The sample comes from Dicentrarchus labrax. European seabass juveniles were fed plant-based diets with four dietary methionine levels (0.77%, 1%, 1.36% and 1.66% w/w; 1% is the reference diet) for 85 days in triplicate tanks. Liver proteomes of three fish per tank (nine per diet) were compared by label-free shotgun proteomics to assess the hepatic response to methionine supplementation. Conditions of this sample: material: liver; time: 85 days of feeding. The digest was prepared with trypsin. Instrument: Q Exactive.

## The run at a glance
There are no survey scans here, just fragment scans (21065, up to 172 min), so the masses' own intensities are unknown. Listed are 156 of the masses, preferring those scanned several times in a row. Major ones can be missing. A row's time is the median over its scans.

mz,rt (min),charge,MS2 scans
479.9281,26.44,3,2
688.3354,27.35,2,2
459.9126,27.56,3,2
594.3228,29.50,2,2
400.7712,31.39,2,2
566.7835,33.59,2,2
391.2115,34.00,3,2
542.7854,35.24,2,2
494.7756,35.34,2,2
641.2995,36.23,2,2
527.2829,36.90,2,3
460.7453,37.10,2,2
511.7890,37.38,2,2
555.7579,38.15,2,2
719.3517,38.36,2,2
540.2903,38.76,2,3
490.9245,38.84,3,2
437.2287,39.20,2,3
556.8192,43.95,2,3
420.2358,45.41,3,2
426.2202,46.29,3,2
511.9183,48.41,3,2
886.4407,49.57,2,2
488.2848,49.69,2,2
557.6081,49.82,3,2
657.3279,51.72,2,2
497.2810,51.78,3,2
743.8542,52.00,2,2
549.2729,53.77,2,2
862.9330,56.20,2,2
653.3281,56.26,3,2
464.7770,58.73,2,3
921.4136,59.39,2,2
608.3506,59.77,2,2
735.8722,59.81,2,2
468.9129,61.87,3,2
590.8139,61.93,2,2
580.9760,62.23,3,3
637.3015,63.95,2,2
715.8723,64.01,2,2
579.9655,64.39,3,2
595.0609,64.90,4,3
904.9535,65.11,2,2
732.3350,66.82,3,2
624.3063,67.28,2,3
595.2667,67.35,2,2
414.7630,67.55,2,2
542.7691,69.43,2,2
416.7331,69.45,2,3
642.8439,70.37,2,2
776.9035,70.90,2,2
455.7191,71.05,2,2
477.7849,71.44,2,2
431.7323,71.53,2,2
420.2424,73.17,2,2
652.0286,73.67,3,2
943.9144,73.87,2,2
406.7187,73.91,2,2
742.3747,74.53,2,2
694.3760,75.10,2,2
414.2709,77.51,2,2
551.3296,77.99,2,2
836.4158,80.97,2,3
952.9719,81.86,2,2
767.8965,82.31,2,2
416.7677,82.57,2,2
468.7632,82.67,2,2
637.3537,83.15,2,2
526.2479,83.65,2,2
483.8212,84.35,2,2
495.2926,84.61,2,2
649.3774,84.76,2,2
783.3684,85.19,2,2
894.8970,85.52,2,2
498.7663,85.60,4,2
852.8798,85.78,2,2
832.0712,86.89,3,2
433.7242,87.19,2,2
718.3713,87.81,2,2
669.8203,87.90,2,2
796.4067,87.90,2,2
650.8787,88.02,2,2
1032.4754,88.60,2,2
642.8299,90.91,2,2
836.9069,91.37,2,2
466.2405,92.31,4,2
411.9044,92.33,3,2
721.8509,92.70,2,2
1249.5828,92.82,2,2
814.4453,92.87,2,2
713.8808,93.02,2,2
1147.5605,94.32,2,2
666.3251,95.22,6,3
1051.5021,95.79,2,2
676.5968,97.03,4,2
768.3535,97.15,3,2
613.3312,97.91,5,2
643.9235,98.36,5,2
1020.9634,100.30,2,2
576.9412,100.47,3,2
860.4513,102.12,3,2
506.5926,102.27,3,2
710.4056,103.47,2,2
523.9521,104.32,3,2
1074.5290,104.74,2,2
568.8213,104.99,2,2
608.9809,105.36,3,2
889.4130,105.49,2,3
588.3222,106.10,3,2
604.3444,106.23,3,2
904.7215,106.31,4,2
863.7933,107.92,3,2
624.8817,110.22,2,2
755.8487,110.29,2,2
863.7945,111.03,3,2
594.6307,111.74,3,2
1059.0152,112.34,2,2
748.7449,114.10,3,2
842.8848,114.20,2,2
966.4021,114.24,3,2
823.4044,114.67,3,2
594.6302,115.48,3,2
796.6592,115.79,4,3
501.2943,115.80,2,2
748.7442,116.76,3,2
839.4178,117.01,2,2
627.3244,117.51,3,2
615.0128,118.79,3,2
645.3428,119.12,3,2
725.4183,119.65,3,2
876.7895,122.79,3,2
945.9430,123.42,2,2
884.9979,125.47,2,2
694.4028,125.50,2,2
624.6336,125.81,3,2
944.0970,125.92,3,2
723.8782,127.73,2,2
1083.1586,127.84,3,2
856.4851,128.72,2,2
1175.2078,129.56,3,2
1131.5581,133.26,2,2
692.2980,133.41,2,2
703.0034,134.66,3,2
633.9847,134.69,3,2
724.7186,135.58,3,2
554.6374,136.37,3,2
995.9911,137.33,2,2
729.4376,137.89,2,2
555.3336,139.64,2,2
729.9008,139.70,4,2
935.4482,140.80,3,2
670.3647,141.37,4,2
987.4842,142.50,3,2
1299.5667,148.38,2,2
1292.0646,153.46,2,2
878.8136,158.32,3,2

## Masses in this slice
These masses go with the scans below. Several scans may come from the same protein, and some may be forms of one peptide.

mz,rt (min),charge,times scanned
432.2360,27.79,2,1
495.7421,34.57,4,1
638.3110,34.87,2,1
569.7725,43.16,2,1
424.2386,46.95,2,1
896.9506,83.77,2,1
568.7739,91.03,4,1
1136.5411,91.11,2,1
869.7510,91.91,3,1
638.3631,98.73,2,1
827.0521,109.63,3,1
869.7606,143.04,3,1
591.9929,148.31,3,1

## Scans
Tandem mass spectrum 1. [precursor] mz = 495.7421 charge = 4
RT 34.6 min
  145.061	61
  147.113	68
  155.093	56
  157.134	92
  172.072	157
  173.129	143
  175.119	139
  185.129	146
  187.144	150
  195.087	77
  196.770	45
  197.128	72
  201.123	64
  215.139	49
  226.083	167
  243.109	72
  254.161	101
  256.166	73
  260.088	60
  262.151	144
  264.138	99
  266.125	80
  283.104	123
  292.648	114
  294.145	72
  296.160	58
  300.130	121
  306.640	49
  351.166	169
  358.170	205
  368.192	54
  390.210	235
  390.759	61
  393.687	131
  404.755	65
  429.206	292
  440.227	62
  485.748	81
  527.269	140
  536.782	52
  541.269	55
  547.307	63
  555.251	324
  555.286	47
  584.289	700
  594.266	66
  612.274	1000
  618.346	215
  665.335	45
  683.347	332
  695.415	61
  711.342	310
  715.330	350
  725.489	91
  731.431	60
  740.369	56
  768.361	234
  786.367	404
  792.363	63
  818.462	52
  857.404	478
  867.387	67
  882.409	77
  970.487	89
Interpreted peaks:
m/z 175.119: y1
m/z 262.151: y2
m/z 390.210: y3
m/z 527.269: y4
m/z 264.138: y4++
m/z 584.289: y5
m/z 292.648: y5++
m/z 715.330: y6
m/z 358.170: y6++
m/z 786.367: y7
m/z 393.687: y7++
m/z 857.404: y8
m/z 429.206: y8++
m/z 970.487: y9
m/z 485.748: y9++
m/z 254.161: b2
m/z 440.227: b4
m/z 555.251: b5
m/z 612.274: b6
m/z 306.640: b6++
m/z 711.342: b7
m/z 768.361: b8
m/z 882.409: b9
m/z 541.269: y10-NH3++
m/z 594.266: b6-H2O
m/z 683.347: a7
m/z 740.369: a8
m/z 157.134: internal-LA-CO
m/z 172.072: internal-GN
m/z 185.129: internal-LA
m/z 195.087: internal-GH
m/z 243.109: internal-NQ
m/z 256.166: internal-LAA
m/z 266.125: internal-HQ
m/z 300.130: internal-GNQ
Best candidate: RPGEDGVGNQLAAMGHQSR
Estimated confidence: very high
From: K Homology domain-containing protein (LOC127365047, A0A8P4K8F4)
Likely co-fragmented peptide: DGSIAIASEK, 2+, precursor 495.76. Ions: y1 147.113, b3 260.088, y5 547.307, y6 618.346, y7 731.431, y8 818.462

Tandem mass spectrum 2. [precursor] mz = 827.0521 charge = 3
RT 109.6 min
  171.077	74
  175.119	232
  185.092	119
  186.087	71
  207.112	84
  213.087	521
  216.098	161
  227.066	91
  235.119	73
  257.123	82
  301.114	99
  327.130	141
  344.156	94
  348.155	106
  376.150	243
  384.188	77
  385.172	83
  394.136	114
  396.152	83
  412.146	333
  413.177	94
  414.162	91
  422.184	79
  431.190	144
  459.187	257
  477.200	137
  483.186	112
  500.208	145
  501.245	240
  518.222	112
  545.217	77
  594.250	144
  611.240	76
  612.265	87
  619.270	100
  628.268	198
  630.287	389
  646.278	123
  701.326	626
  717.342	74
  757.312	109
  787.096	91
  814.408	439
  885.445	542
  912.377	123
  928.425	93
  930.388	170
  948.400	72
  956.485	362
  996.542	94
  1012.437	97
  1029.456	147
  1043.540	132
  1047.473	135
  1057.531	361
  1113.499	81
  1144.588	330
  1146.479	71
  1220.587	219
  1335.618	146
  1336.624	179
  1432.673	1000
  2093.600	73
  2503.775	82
Interpreted peaks:
m/z 175.119: y1
m/z 501.245: y3
m/z 630.287: y4
m/z 701.326: y5
m/z 814.408: y6
m/z 885.445: y7
m/z 956.485: y8
m/z 1057.531: y9
m/z 1220.587: y10
m/z 1335.618: y11
m/z 1432.673: y12
m/z 216.098: b2
m/z 344.156: b3
m/z 431.190: b4
m/z 518.222: b5
m/z 646.278: b6
m/z 948.400: b9
m/z 1047.473: b10
m/z 327.130: b3-NH3
m/z 413.177: b4-H2O
m/z 414.162: b4-NH3
m/z 500.208: b5-H2O
m/z 628.268: b6-H2O
m/z 757.312: b7-NH3
m/z 930.388: b9-H2O
m/z 1029.456: b10-H2O
m/z 185.092: internal-PD-CO
m/z 213.087: internal-PD
m/z 257.123: internal-QQ
m/z 376.150: internal-PDY
m/z 477.200: internal-PDYT
m/z 619.270: internal-PDYTAA
m/z 1336.624: y11 13C
Best candidate: QSQSSQQSSVPDYTAALAEYYR
Estimated confidence: very high
From: K Homology domain-containing protein (LOC127365047, A0A8P4K8F4)

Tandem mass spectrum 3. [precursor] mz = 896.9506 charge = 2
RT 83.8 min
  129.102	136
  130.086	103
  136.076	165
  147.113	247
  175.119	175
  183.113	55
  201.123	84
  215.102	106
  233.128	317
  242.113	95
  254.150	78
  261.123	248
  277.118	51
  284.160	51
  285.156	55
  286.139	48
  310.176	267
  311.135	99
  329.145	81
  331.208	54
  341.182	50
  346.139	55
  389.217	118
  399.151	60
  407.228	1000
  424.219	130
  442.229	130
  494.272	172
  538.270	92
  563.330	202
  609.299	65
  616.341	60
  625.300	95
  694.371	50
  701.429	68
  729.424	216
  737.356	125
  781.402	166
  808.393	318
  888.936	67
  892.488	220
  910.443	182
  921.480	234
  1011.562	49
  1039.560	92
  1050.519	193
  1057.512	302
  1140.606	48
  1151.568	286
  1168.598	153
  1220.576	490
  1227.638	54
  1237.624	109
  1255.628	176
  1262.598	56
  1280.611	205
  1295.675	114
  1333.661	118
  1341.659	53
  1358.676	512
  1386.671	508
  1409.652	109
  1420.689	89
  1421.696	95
Interpreted peaks:
m/z 147.113: y1
m/z 310.176: y2
m/z 407.228: y3
m/z 538.270: y4
m/z 625.300: y5
m/z 616.341: b6
m/z 729.424: b7
m/z 892.488: b8
m/z 1039.560: b9
m/z 1168.598: b10
m/z 1255.628: b11
m/z 1386.671: b12
m/z 129.102: y1-H2O
m/z 130.086: y1-NH3
m/z 389.217: y3-H2O
m/z 1151.568: b10-NH3
m/z 1237.624: b11-H2O
m/z 701.429: a7
m/z 1011.562: a9
m/z 1140.606: a10
m/z 1227.638: a11
m/z 1358.676: a12
m/z 136.076: Y immonium
Best candidate: RISATSIYFESMPYK
Estimated confidence: very high
From: glycine hydroxymethyltransferase (LOC127377667, A0A8C4H6A7)

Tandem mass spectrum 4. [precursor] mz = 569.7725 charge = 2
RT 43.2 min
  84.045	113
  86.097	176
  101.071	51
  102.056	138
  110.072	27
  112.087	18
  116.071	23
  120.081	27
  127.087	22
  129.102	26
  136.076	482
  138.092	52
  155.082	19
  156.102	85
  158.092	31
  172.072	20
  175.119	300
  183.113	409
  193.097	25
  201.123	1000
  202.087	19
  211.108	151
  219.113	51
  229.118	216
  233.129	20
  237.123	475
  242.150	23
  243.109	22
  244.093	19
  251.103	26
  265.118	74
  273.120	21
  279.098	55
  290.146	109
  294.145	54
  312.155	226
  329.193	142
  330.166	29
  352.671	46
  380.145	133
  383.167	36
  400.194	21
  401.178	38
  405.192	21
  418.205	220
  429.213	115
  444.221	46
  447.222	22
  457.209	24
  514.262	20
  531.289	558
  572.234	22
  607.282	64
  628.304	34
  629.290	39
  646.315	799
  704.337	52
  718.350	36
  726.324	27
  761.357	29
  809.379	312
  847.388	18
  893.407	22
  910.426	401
Interpreted peaks:
m/z 175.119: y1
m/z 290.146: y2
m/z 418.205: y3
m/z 531.289: y4
m/z 646.315: y5
m/z 809.379: y6
m/z 405.192: y6++
m/z 910.426: y7
m/z 229.118: b2
m/z 330.166: b3
m/z 158.092: y1-NH3
m/z 273.120: y2-NH3
m/z 400.194: y3-H2O
m/z 401.178: y3-NH3
m/z 514.262: y4-NH3
m/z 628.304: y5-H2O
m/z 629.290: y5-NH3
m/z 893.407: y7-NH3
m/z 211.108: b2-H2O
m/z 312.155: b3-H2O
m/z 102.056: a1
m/z 201.123: a2
m/z 237.123: internal-TY-CO
m/z 242.150: internal-LQ
m/z 244.093: internal-QD
m/z 251.103: internal-YD-CO
m/z 265.118: internal-TY
m/z 279.098: internal-YD
m/z 380.145: internal-TYD
m/z 84.045: E-H2O immonium
m/z 86.097: L/I immonium
m/z 101.071: Q immonium
m/z 112.087: R-NH3 immonium
m/z 136.076: Y immonium
Best candidate: EVTYDLQDR
Estimated confidence: very high
From: glycine hydroxymethyltransferase (LOC127377667, A0A8C4H6A7)

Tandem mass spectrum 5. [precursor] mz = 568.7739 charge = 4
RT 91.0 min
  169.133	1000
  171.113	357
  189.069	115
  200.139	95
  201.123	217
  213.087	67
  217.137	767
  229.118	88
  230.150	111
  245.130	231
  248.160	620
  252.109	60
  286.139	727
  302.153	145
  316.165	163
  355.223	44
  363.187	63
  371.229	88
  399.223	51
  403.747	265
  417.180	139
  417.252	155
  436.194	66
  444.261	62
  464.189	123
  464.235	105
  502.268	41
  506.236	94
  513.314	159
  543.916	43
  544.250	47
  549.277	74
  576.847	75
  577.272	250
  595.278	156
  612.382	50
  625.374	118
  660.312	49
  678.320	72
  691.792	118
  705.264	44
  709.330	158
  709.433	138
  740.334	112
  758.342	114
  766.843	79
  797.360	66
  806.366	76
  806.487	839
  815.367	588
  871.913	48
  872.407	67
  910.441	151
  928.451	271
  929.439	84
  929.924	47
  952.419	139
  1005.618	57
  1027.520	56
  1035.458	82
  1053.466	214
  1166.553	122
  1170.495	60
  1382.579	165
Interpreted peaks:
m/z 248.160: y2
m/z 363.187: y3
m/z 464.235: y4
m/z 595.278: y5
m/z 758.342: y6
m/z 815.367: y7
m/z 952.419: y8
m/z 1053.466: y9
m/z 1166.553: y10
m/z 709.330: y13++
m/z 766.843: y14++
m/z 543.916: y15+++
m/z 871.913: y16++
m/z 245.130: b2
m/z 302.153: b3
m/z 230.150: y2-H2O
m/z 740.334: y6-H2O
m/z 1035.458: y9-H2O
m/z 806.366: y15-H2O++
m/z 217.137: a2
m/z 252.109: internal-GGH
m/z 286.139: internal-GLD
m/z 399.223: internal-GLDL
m/z 417.180: internal-MGLD
m/z 464.189: internal-PDGGH
m/z 577.272: internal-PDGGHL
m/z 544.250: y15+++ 13C
m/z 872.407: y16++ 13C
Best candidate: IMGLDLPDGGHLTHGYMTDTK
Estimated confidence: very high
From: glycine hydroxymethyltransferase (LOC127377667, A0A8C4H6A7)

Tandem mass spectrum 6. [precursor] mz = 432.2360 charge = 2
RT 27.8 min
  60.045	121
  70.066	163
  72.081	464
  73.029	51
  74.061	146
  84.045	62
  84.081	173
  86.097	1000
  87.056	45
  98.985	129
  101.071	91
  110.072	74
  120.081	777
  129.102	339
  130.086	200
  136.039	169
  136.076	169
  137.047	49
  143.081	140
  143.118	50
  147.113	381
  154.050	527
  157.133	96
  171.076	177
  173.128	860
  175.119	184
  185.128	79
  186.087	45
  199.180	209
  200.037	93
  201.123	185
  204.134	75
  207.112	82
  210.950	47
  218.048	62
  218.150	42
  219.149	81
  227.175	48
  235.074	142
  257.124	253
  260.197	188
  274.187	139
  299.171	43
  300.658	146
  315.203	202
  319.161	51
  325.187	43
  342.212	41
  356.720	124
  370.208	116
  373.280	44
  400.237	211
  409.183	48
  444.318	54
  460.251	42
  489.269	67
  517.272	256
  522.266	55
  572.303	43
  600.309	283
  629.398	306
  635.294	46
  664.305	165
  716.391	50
Interpreted peaks:
m/z 147.113: y1
m/z 260.197: y2
m/z 373.280: y3
m/z 444.318: y4
m/z 629.398: y6
m/z 315.203: y6++
m/z 235.074: b2
m/z 129.102: y1-H2O
m/z 130.086: y1-NH3
m/z 171.076: b2-CH4SO
m/z 60.045: a1
m/z 400.237: p-CH4SO++
m/z 257.124: internal-ANA
m/z 299.171: internal-NAL
m/z 370.208: internal-ANAL
m/z 84.081: K-NH3 immonium
m/z 86.097: L/I immonium
m/z 87.056: N immonium
Best candidate: SM[Oxidation]ANALLK
Estimated confidence: very high
From: glycine hydroxymethyltransferase (LOC127377667, A0A8C4H6A7)

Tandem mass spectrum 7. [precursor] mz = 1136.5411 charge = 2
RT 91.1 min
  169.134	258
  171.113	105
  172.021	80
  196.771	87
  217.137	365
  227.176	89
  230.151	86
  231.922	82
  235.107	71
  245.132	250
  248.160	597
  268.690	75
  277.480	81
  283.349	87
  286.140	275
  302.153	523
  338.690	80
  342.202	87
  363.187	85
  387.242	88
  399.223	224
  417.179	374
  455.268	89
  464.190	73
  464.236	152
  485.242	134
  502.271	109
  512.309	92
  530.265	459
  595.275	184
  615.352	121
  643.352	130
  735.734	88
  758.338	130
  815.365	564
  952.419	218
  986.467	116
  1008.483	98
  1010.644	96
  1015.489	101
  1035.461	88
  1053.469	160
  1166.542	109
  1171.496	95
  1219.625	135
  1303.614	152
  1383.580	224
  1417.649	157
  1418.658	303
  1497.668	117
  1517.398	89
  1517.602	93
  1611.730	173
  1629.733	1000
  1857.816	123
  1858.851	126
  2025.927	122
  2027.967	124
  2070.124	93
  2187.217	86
The same neutral mass as scan 5, in a different charge state and at about the same time. Recurring here: that scan's y3, y4, y5, y6, y7, y8, y9 and y10.
Interpreted peaks:
m/z 248.160: y2
m/z 363.187: y3
m/z 464.236: y4
m/z 595.275: y5
m/z 758.338: y6
m/z 815.365: y7
m/z 952.419: y8
m/z 1053.469: y9
m/z 1166.542: y10
m/z 1303.614: y11
m/z 1417.649: y13
m/z 1629.733: y15
m/z 2027.967: y19
m/z 245.132: b2
m/z 302.153: b3
m/z 530.265: b5
m/z 643.352: b6
m/z 1219.625: b12
m/z 230.151: y2-H2O
m/z 1035.461: y9-H2O
m/z 1611.730: y15-H2O
m/z 217.137: a2
m/z 502.271: a5
m/z 615.352: a6
m/z 171.113: internal-GL
m/z 286.140: internal-GLD
m/z 342.202: internal-LDL
m/z 399.223: internal-GLDL
m/z 417.179: internal-MGLD
m/z 464.190: internal-PDGGH
Best candidate: IMGLDLPDGGHLTHGYMTDTK
Estimated confidence: very high
From: glycine hydroxymethyltransferase (LOC127377667, A0A8C4H6A7)

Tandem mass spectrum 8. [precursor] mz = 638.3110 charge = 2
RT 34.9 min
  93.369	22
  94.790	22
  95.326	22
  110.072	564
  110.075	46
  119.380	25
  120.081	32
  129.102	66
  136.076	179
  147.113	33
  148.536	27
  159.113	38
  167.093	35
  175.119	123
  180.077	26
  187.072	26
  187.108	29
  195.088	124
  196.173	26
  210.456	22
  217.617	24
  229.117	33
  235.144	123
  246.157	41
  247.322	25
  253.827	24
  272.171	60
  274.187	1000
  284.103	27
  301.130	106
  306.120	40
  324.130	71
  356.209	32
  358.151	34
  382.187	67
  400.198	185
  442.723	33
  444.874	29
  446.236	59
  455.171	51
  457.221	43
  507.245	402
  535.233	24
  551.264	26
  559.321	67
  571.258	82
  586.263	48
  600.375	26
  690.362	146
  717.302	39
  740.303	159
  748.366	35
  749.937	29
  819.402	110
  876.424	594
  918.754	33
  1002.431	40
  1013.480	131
Interpreted peaks: no ion series assigned
Best candidate: no confident match

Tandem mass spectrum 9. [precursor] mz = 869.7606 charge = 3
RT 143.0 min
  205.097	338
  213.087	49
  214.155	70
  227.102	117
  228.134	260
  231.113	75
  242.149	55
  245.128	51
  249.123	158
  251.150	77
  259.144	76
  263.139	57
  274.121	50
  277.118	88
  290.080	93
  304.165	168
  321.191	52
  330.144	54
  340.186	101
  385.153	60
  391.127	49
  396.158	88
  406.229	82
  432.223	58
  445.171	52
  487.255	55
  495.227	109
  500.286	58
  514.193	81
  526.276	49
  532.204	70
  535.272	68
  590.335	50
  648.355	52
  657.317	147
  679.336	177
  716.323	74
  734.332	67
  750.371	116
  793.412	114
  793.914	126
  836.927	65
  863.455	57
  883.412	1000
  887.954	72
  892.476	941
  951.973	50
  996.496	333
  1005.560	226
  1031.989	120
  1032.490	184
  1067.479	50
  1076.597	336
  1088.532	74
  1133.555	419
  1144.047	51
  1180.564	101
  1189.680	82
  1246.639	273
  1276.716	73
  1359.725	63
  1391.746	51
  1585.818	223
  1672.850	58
Interpreted peaks:
m/z 526.276: y4
m/z 657.317: y5
m/z 883.412: y7
m/z 996.496: y8
m/z 1133.555: y9
m/z 1246.639: y10
m/z 1359.725: y11
m/z 1585.818: y13
m/z 793.412: y13++
m/z 1672.850: y14
m/z 836.927: y14++
m/z 951.973: y16++
m/z 1031.989: y17++
m/z 1088.532: y18++
m/z 205.097: b2
m/z 304.165: b3
m/z 432.223: b4
m/z 1144.047: y19-NH3++
m/z 1032.490: b18-H2O++
m/z 214.155: internal-QL-CO
m/z 227.102: internal-PE
m/z 228.134: internal-VQ
m/z 242.149: internal-QL
m/z 251.150: internal-LH
m/z 274.121: internal-LC[Carbamidomethyl]
m/z 290.080: internal-C[Carbamidomethyl]E
m/z 340.186: internal-PEI
m/z 391.127: internal-C[Carbamidomethyl]ET
m/z 793.914: y13++ 13C
Best candidate: GFVQLC[Carbamidomethyl]ETSPEILHLPEMGFFR
Estimated confidence: very high
From: ST13 Hsp70 interacting protein (st13, A0A8C4EGS5)

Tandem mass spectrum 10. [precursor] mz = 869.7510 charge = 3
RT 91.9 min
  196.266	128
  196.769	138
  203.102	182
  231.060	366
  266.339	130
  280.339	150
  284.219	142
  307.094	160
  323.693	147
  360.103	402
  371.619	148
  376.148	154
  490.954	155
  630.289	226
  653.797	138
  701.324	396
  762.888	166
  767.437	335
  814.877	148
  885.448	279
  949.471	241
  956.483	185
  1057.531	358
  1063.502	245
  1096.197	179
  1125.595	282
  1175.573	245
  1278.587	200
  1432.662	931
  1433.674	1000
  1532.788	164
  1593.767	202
Against scan 2, the neutral mass is about 128.10 Da heavier. Shared peaks include scan 2's y4, y5, y7, y8, y9 and y12. Moved by the same mass: scan 2's b10 to 1175.573 (b11 here).
Interpreted peaks:
m/z 630.289: y4
m/z 701.324: y5
m/z 885.448: y7
m/z 956.483: y8
m/z 1057.531: y9
m/z 1432.662: y12
m/z 1175.573: b11
m/z 376.148: internal-PDY
m/z 1433.674: y12 13C
Best candidate: KQSQSSQQSSVPDYTAALAEYYR
Estimated confidence: high
From: K Homology domain-containing protein (LOC127365047, A0A8P4K8F4)

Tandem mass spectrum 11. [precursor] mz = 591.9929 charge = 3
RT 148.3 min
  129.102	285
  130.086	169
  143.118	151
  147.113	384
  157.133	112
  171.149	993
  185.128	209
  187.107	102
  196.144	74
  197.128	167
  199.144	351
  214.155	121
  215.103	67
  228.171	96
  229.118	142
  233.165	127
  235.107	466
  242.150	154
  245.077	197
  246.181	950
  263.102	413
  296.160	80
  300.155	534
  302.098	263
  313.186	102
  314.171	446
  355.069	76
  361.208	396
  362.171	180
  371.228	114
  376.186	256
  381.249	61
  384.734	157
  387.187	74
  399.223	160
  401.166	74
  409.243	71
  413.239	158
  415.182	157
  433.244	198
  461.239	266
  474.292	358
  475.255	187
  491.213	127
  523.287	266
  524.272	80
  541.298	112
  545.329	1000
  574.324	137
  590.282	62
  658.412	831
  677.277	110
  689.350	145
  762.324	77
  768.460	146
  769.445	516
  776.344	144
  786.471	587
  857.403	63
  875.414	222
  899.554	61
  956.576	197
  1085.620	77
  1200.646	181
Interpreted peaks:
m/z 147.113: y1
m/z 246.181: y2
m/z 361.208: y3
m/z 474.292: y4
m/z 545.329: y5
m/z 658.412: y6
m/z 786.471: y7
m/z 899.554: y8
m/z 956.576: y9
m/z 1085.620: y10
m/z 1200.646: y11
m/z 199.144: b2
m/z 314.171: b3
m/z 461.239: b4
m/z 574.324: b5
m/z 689.350: b6
m/z 875.414: b8
m/z 129.102: y1-H2O
m/z 130.086: y1-NH3
m/z 228.171: y2-H2O
m/z 768.460: y7-H2O
m/z 769.445: y7-NH3
m/z 384.734: y7-H2O++
m/z 296.160: b3-H2O
m/z 857.403: b8-H2O
m/z 171.149: a2
m/z 433.244: a4
m/z 157.133: internal-IA-CO
m/z 185.128: internal-IA
m/z 187.107: internal-VD-CO
m/z 214.155: internal-IQ-CO
m/z 215.103: internal-VD
m/z 229.118: internal-ID
m/z 235.107: internal-DF-CO
m/z 242.150: internal-IQ
m/z 245.077: internal-DE
m/z 263.102: internal-DF
m/z 300.155: internal-EGI
m/z 302.098: internal-DEG
m/z 313.186: internal-QIA
m/z 362.171: internal-VDF
m/z 376.186: internal-DFI
m/z 399.223: internal-ALDV
m/z 413.239: internal-IALD
m/z 415.182: internal-IDEG
m/z 475.255: internal-VDFI
m/z 491.213: internal-DFID
Best candidate: VVDFIDEGIQIALDVK
Estimated confidence: very high
From: glycine hydroxymethyltransferase (LOC127377667, A0A8C4H6A7)

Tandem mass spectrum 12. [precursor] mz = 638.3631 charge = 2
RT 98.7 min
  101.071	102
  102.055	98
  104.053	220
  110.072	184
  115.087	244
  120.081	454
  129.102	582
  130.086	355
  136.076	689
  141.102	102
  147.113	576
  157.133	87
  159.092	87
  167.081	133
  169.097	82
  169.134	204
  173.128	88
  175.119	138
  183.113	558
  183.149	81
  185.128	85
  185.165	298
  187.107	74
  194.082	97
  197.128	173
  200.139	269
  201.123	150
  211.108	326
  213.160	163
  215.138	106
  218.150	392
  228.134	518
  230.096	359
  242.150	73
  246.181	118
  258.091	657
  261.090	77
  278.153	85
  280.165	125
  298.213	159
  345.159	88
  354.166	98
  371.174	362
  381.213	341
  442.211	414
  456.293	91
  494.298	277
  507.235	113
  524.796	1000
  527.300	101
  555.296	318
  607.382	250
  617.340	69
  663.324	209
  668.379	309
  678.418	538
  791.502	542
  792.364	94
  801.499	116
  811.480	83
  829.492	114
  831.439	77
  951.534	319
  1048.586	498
Interpreted peaks:
m/z 147.113: y1
m/z 218.150: y2
m/z 381.213: y3
m/z 494.298: y4
m/z 607.382: y5
m/z 678.418: y6
m/z 791.502: y7
m/z 951.534: y8
m/z 1048.586: y9
m/z 524.796: y9++
m/z 228.134: b2
m/z 129.102: y1-H2O
m/z 130.086: y1-NH3
m/z 201.123: y2-NH3
m/z 211.108: b2-NH3
m/z 200.139: a2
m/z 157.133: internal-LA-CO
m/z 185.128: internal-LA
m/z 230.096: internal-PC[Carbamidomethyl]-CO
m/z 258.091: internal-PC[Carbamidomethyl]
m/z 298.213: internal-LAI
m/z 345.159: internal-C[Carbamidomethyl]LA
m/z 371.174: internal-PC[Carbamidomethyl]L
m/z 442.211: internal-PC[Carbamidomethyl]LA
m/z 555.296: internal-PC[Carbamidomethyl]LAI
m/z 668.379: internal-PC[Carbamidomethyl]LAIL
m/z 136.076: Y immonium
Best candidate: LNPC[Carbamidomethyl]LAILYAK
Estimated confidence: very high
From: ST13 Hsp70 interacting protein (st13, A0A8C4EGS5)

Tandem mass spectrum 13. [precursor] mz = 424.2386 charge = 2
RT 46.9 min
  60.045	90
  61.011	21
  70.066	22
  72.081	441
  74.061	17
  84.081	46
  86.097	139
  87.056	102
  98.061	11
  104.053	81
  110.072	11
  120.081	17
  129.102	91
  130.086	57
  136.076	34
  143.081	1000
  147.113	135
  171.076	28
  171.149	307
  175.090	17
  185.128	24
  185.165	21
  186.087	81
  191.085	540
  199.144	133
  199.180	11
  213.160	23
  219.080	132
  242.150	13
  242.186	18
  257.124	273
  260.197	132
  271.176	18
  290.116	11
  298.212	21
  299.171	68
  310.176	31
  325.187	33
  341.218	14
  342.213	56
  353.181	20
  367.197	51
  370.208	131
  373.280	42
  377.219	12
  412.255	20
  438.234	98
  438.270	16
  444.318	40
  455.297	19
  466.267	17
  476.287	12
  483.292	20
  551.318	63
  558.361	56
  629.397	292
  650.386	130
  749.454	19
Against scan 6, this peptide measures about 15.99 Da lighter. Shared peaks include that scan's y1, y2, y3, y4 and y6. Shifted by that mass: that scan's b2 to 219.080.
Interpreted peaks:
m/z 147.113: y1
m/z 260.197: y2
m/z 373.280: y3
m/z 444.318: y4
m/z 558.361: y5
m/z 629.397: y6
m/z 219.080: b2
m/z 290.116: b3
m/z 129.102: y1-H2O
m/z 130.086: y1-NH3
m/z 242.186: y2-H2O
m/z 60.045: a1
m/z 191.085: a2
m/z 257.124: internal-ANA
m/z 298.212: internal-ALL
m/z 299.171: internal-NAL
m/z 370.208: internal-ANAL
m/z 412.255: internal-NALL
m/z 84.081: K-NH3 immonium
m/z 86.097: L/I immonium
m/z 87.056: N immonium
m/z 104.053: M immonium
Best candidate: SMANALLK
Estimated confidence: very high
From: glycine hydroxymethyltransferase (LOC127377667, A0A8C4H6A7)

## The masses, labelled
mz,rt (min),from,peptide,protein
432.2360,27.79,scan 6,SM[Oxidation]ANALLK,glycine hydroxymethyltransferase (A0A8C4H6A7)
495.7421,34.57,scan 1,RPGEDGVGNQLAAMGHQSR,K Homology domain-containing protein (A0A8P4K8F4)
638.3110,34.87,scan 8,unknown,-
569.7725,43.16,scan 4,EVTYDLQDR,glycine hydroxymethyltransferase (A0A8C4H6A7)
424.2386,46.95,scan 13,SMANALLK,glycine hydroxymethyltransferase (A0A8C4H6A7)
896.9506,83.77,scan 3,RISATSIYFESMPYK,glycine hydroxymethyltransferase (A0A8C4H6A7)
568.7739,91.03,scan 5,IMGLDLPDGGHLTHGYMTDTK,glycine hydroxymethyltransferase (A0A8C4H6A7)
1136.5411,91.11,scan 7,IMGLDLPDGGHLTHGYMTDTK,glycine hydroxymethyltransferase (A0A8C4H6A7)
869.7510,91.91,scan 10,KQSQSSQQSSVPDYTAALAEYYR,K Homology domain-containing protein (A0A8P4K8F4)
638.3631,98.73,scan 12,LNPC[Carbamidomethyl]LAILYAK,st13
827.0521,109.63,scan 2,QSQSSQQSSVPDYTAALAEYYR,K Homology domain-containing protein (A0A8P4K8F4)
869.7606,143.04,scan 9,GFVQLC[Carbamidomethyl]ETSPEILHLPEMGFFR,st13
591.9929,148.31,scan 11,VVDFIDEGIQIALDVK,glycine hydroxymethyltransferase (A0A8C4H6A7)

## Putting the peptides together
- Scans 1, 2 and 10: 3 peptides of K Homology domain-containing protein (LOC127365047, A0A8P4K8F4). These scans cover residues 62-80 and 531-553 of its 567 residues.
- Scans 3, 4, 5, 6, 7, 11 and 13: 5 peptides of glycine hydroxymethyltransferase (LOC127377667, A0A8C4H6A7). These scans cover residues 160-195, 304-312, 358-365 and 442-457 of its 502 residues.
- Scans 9 and 12: 2 peptides of ST13 Hsp70 interacting protein (st13, A0A8C4EGS5). These scans cover residues 11-32 and 146-156 of its 356 residues.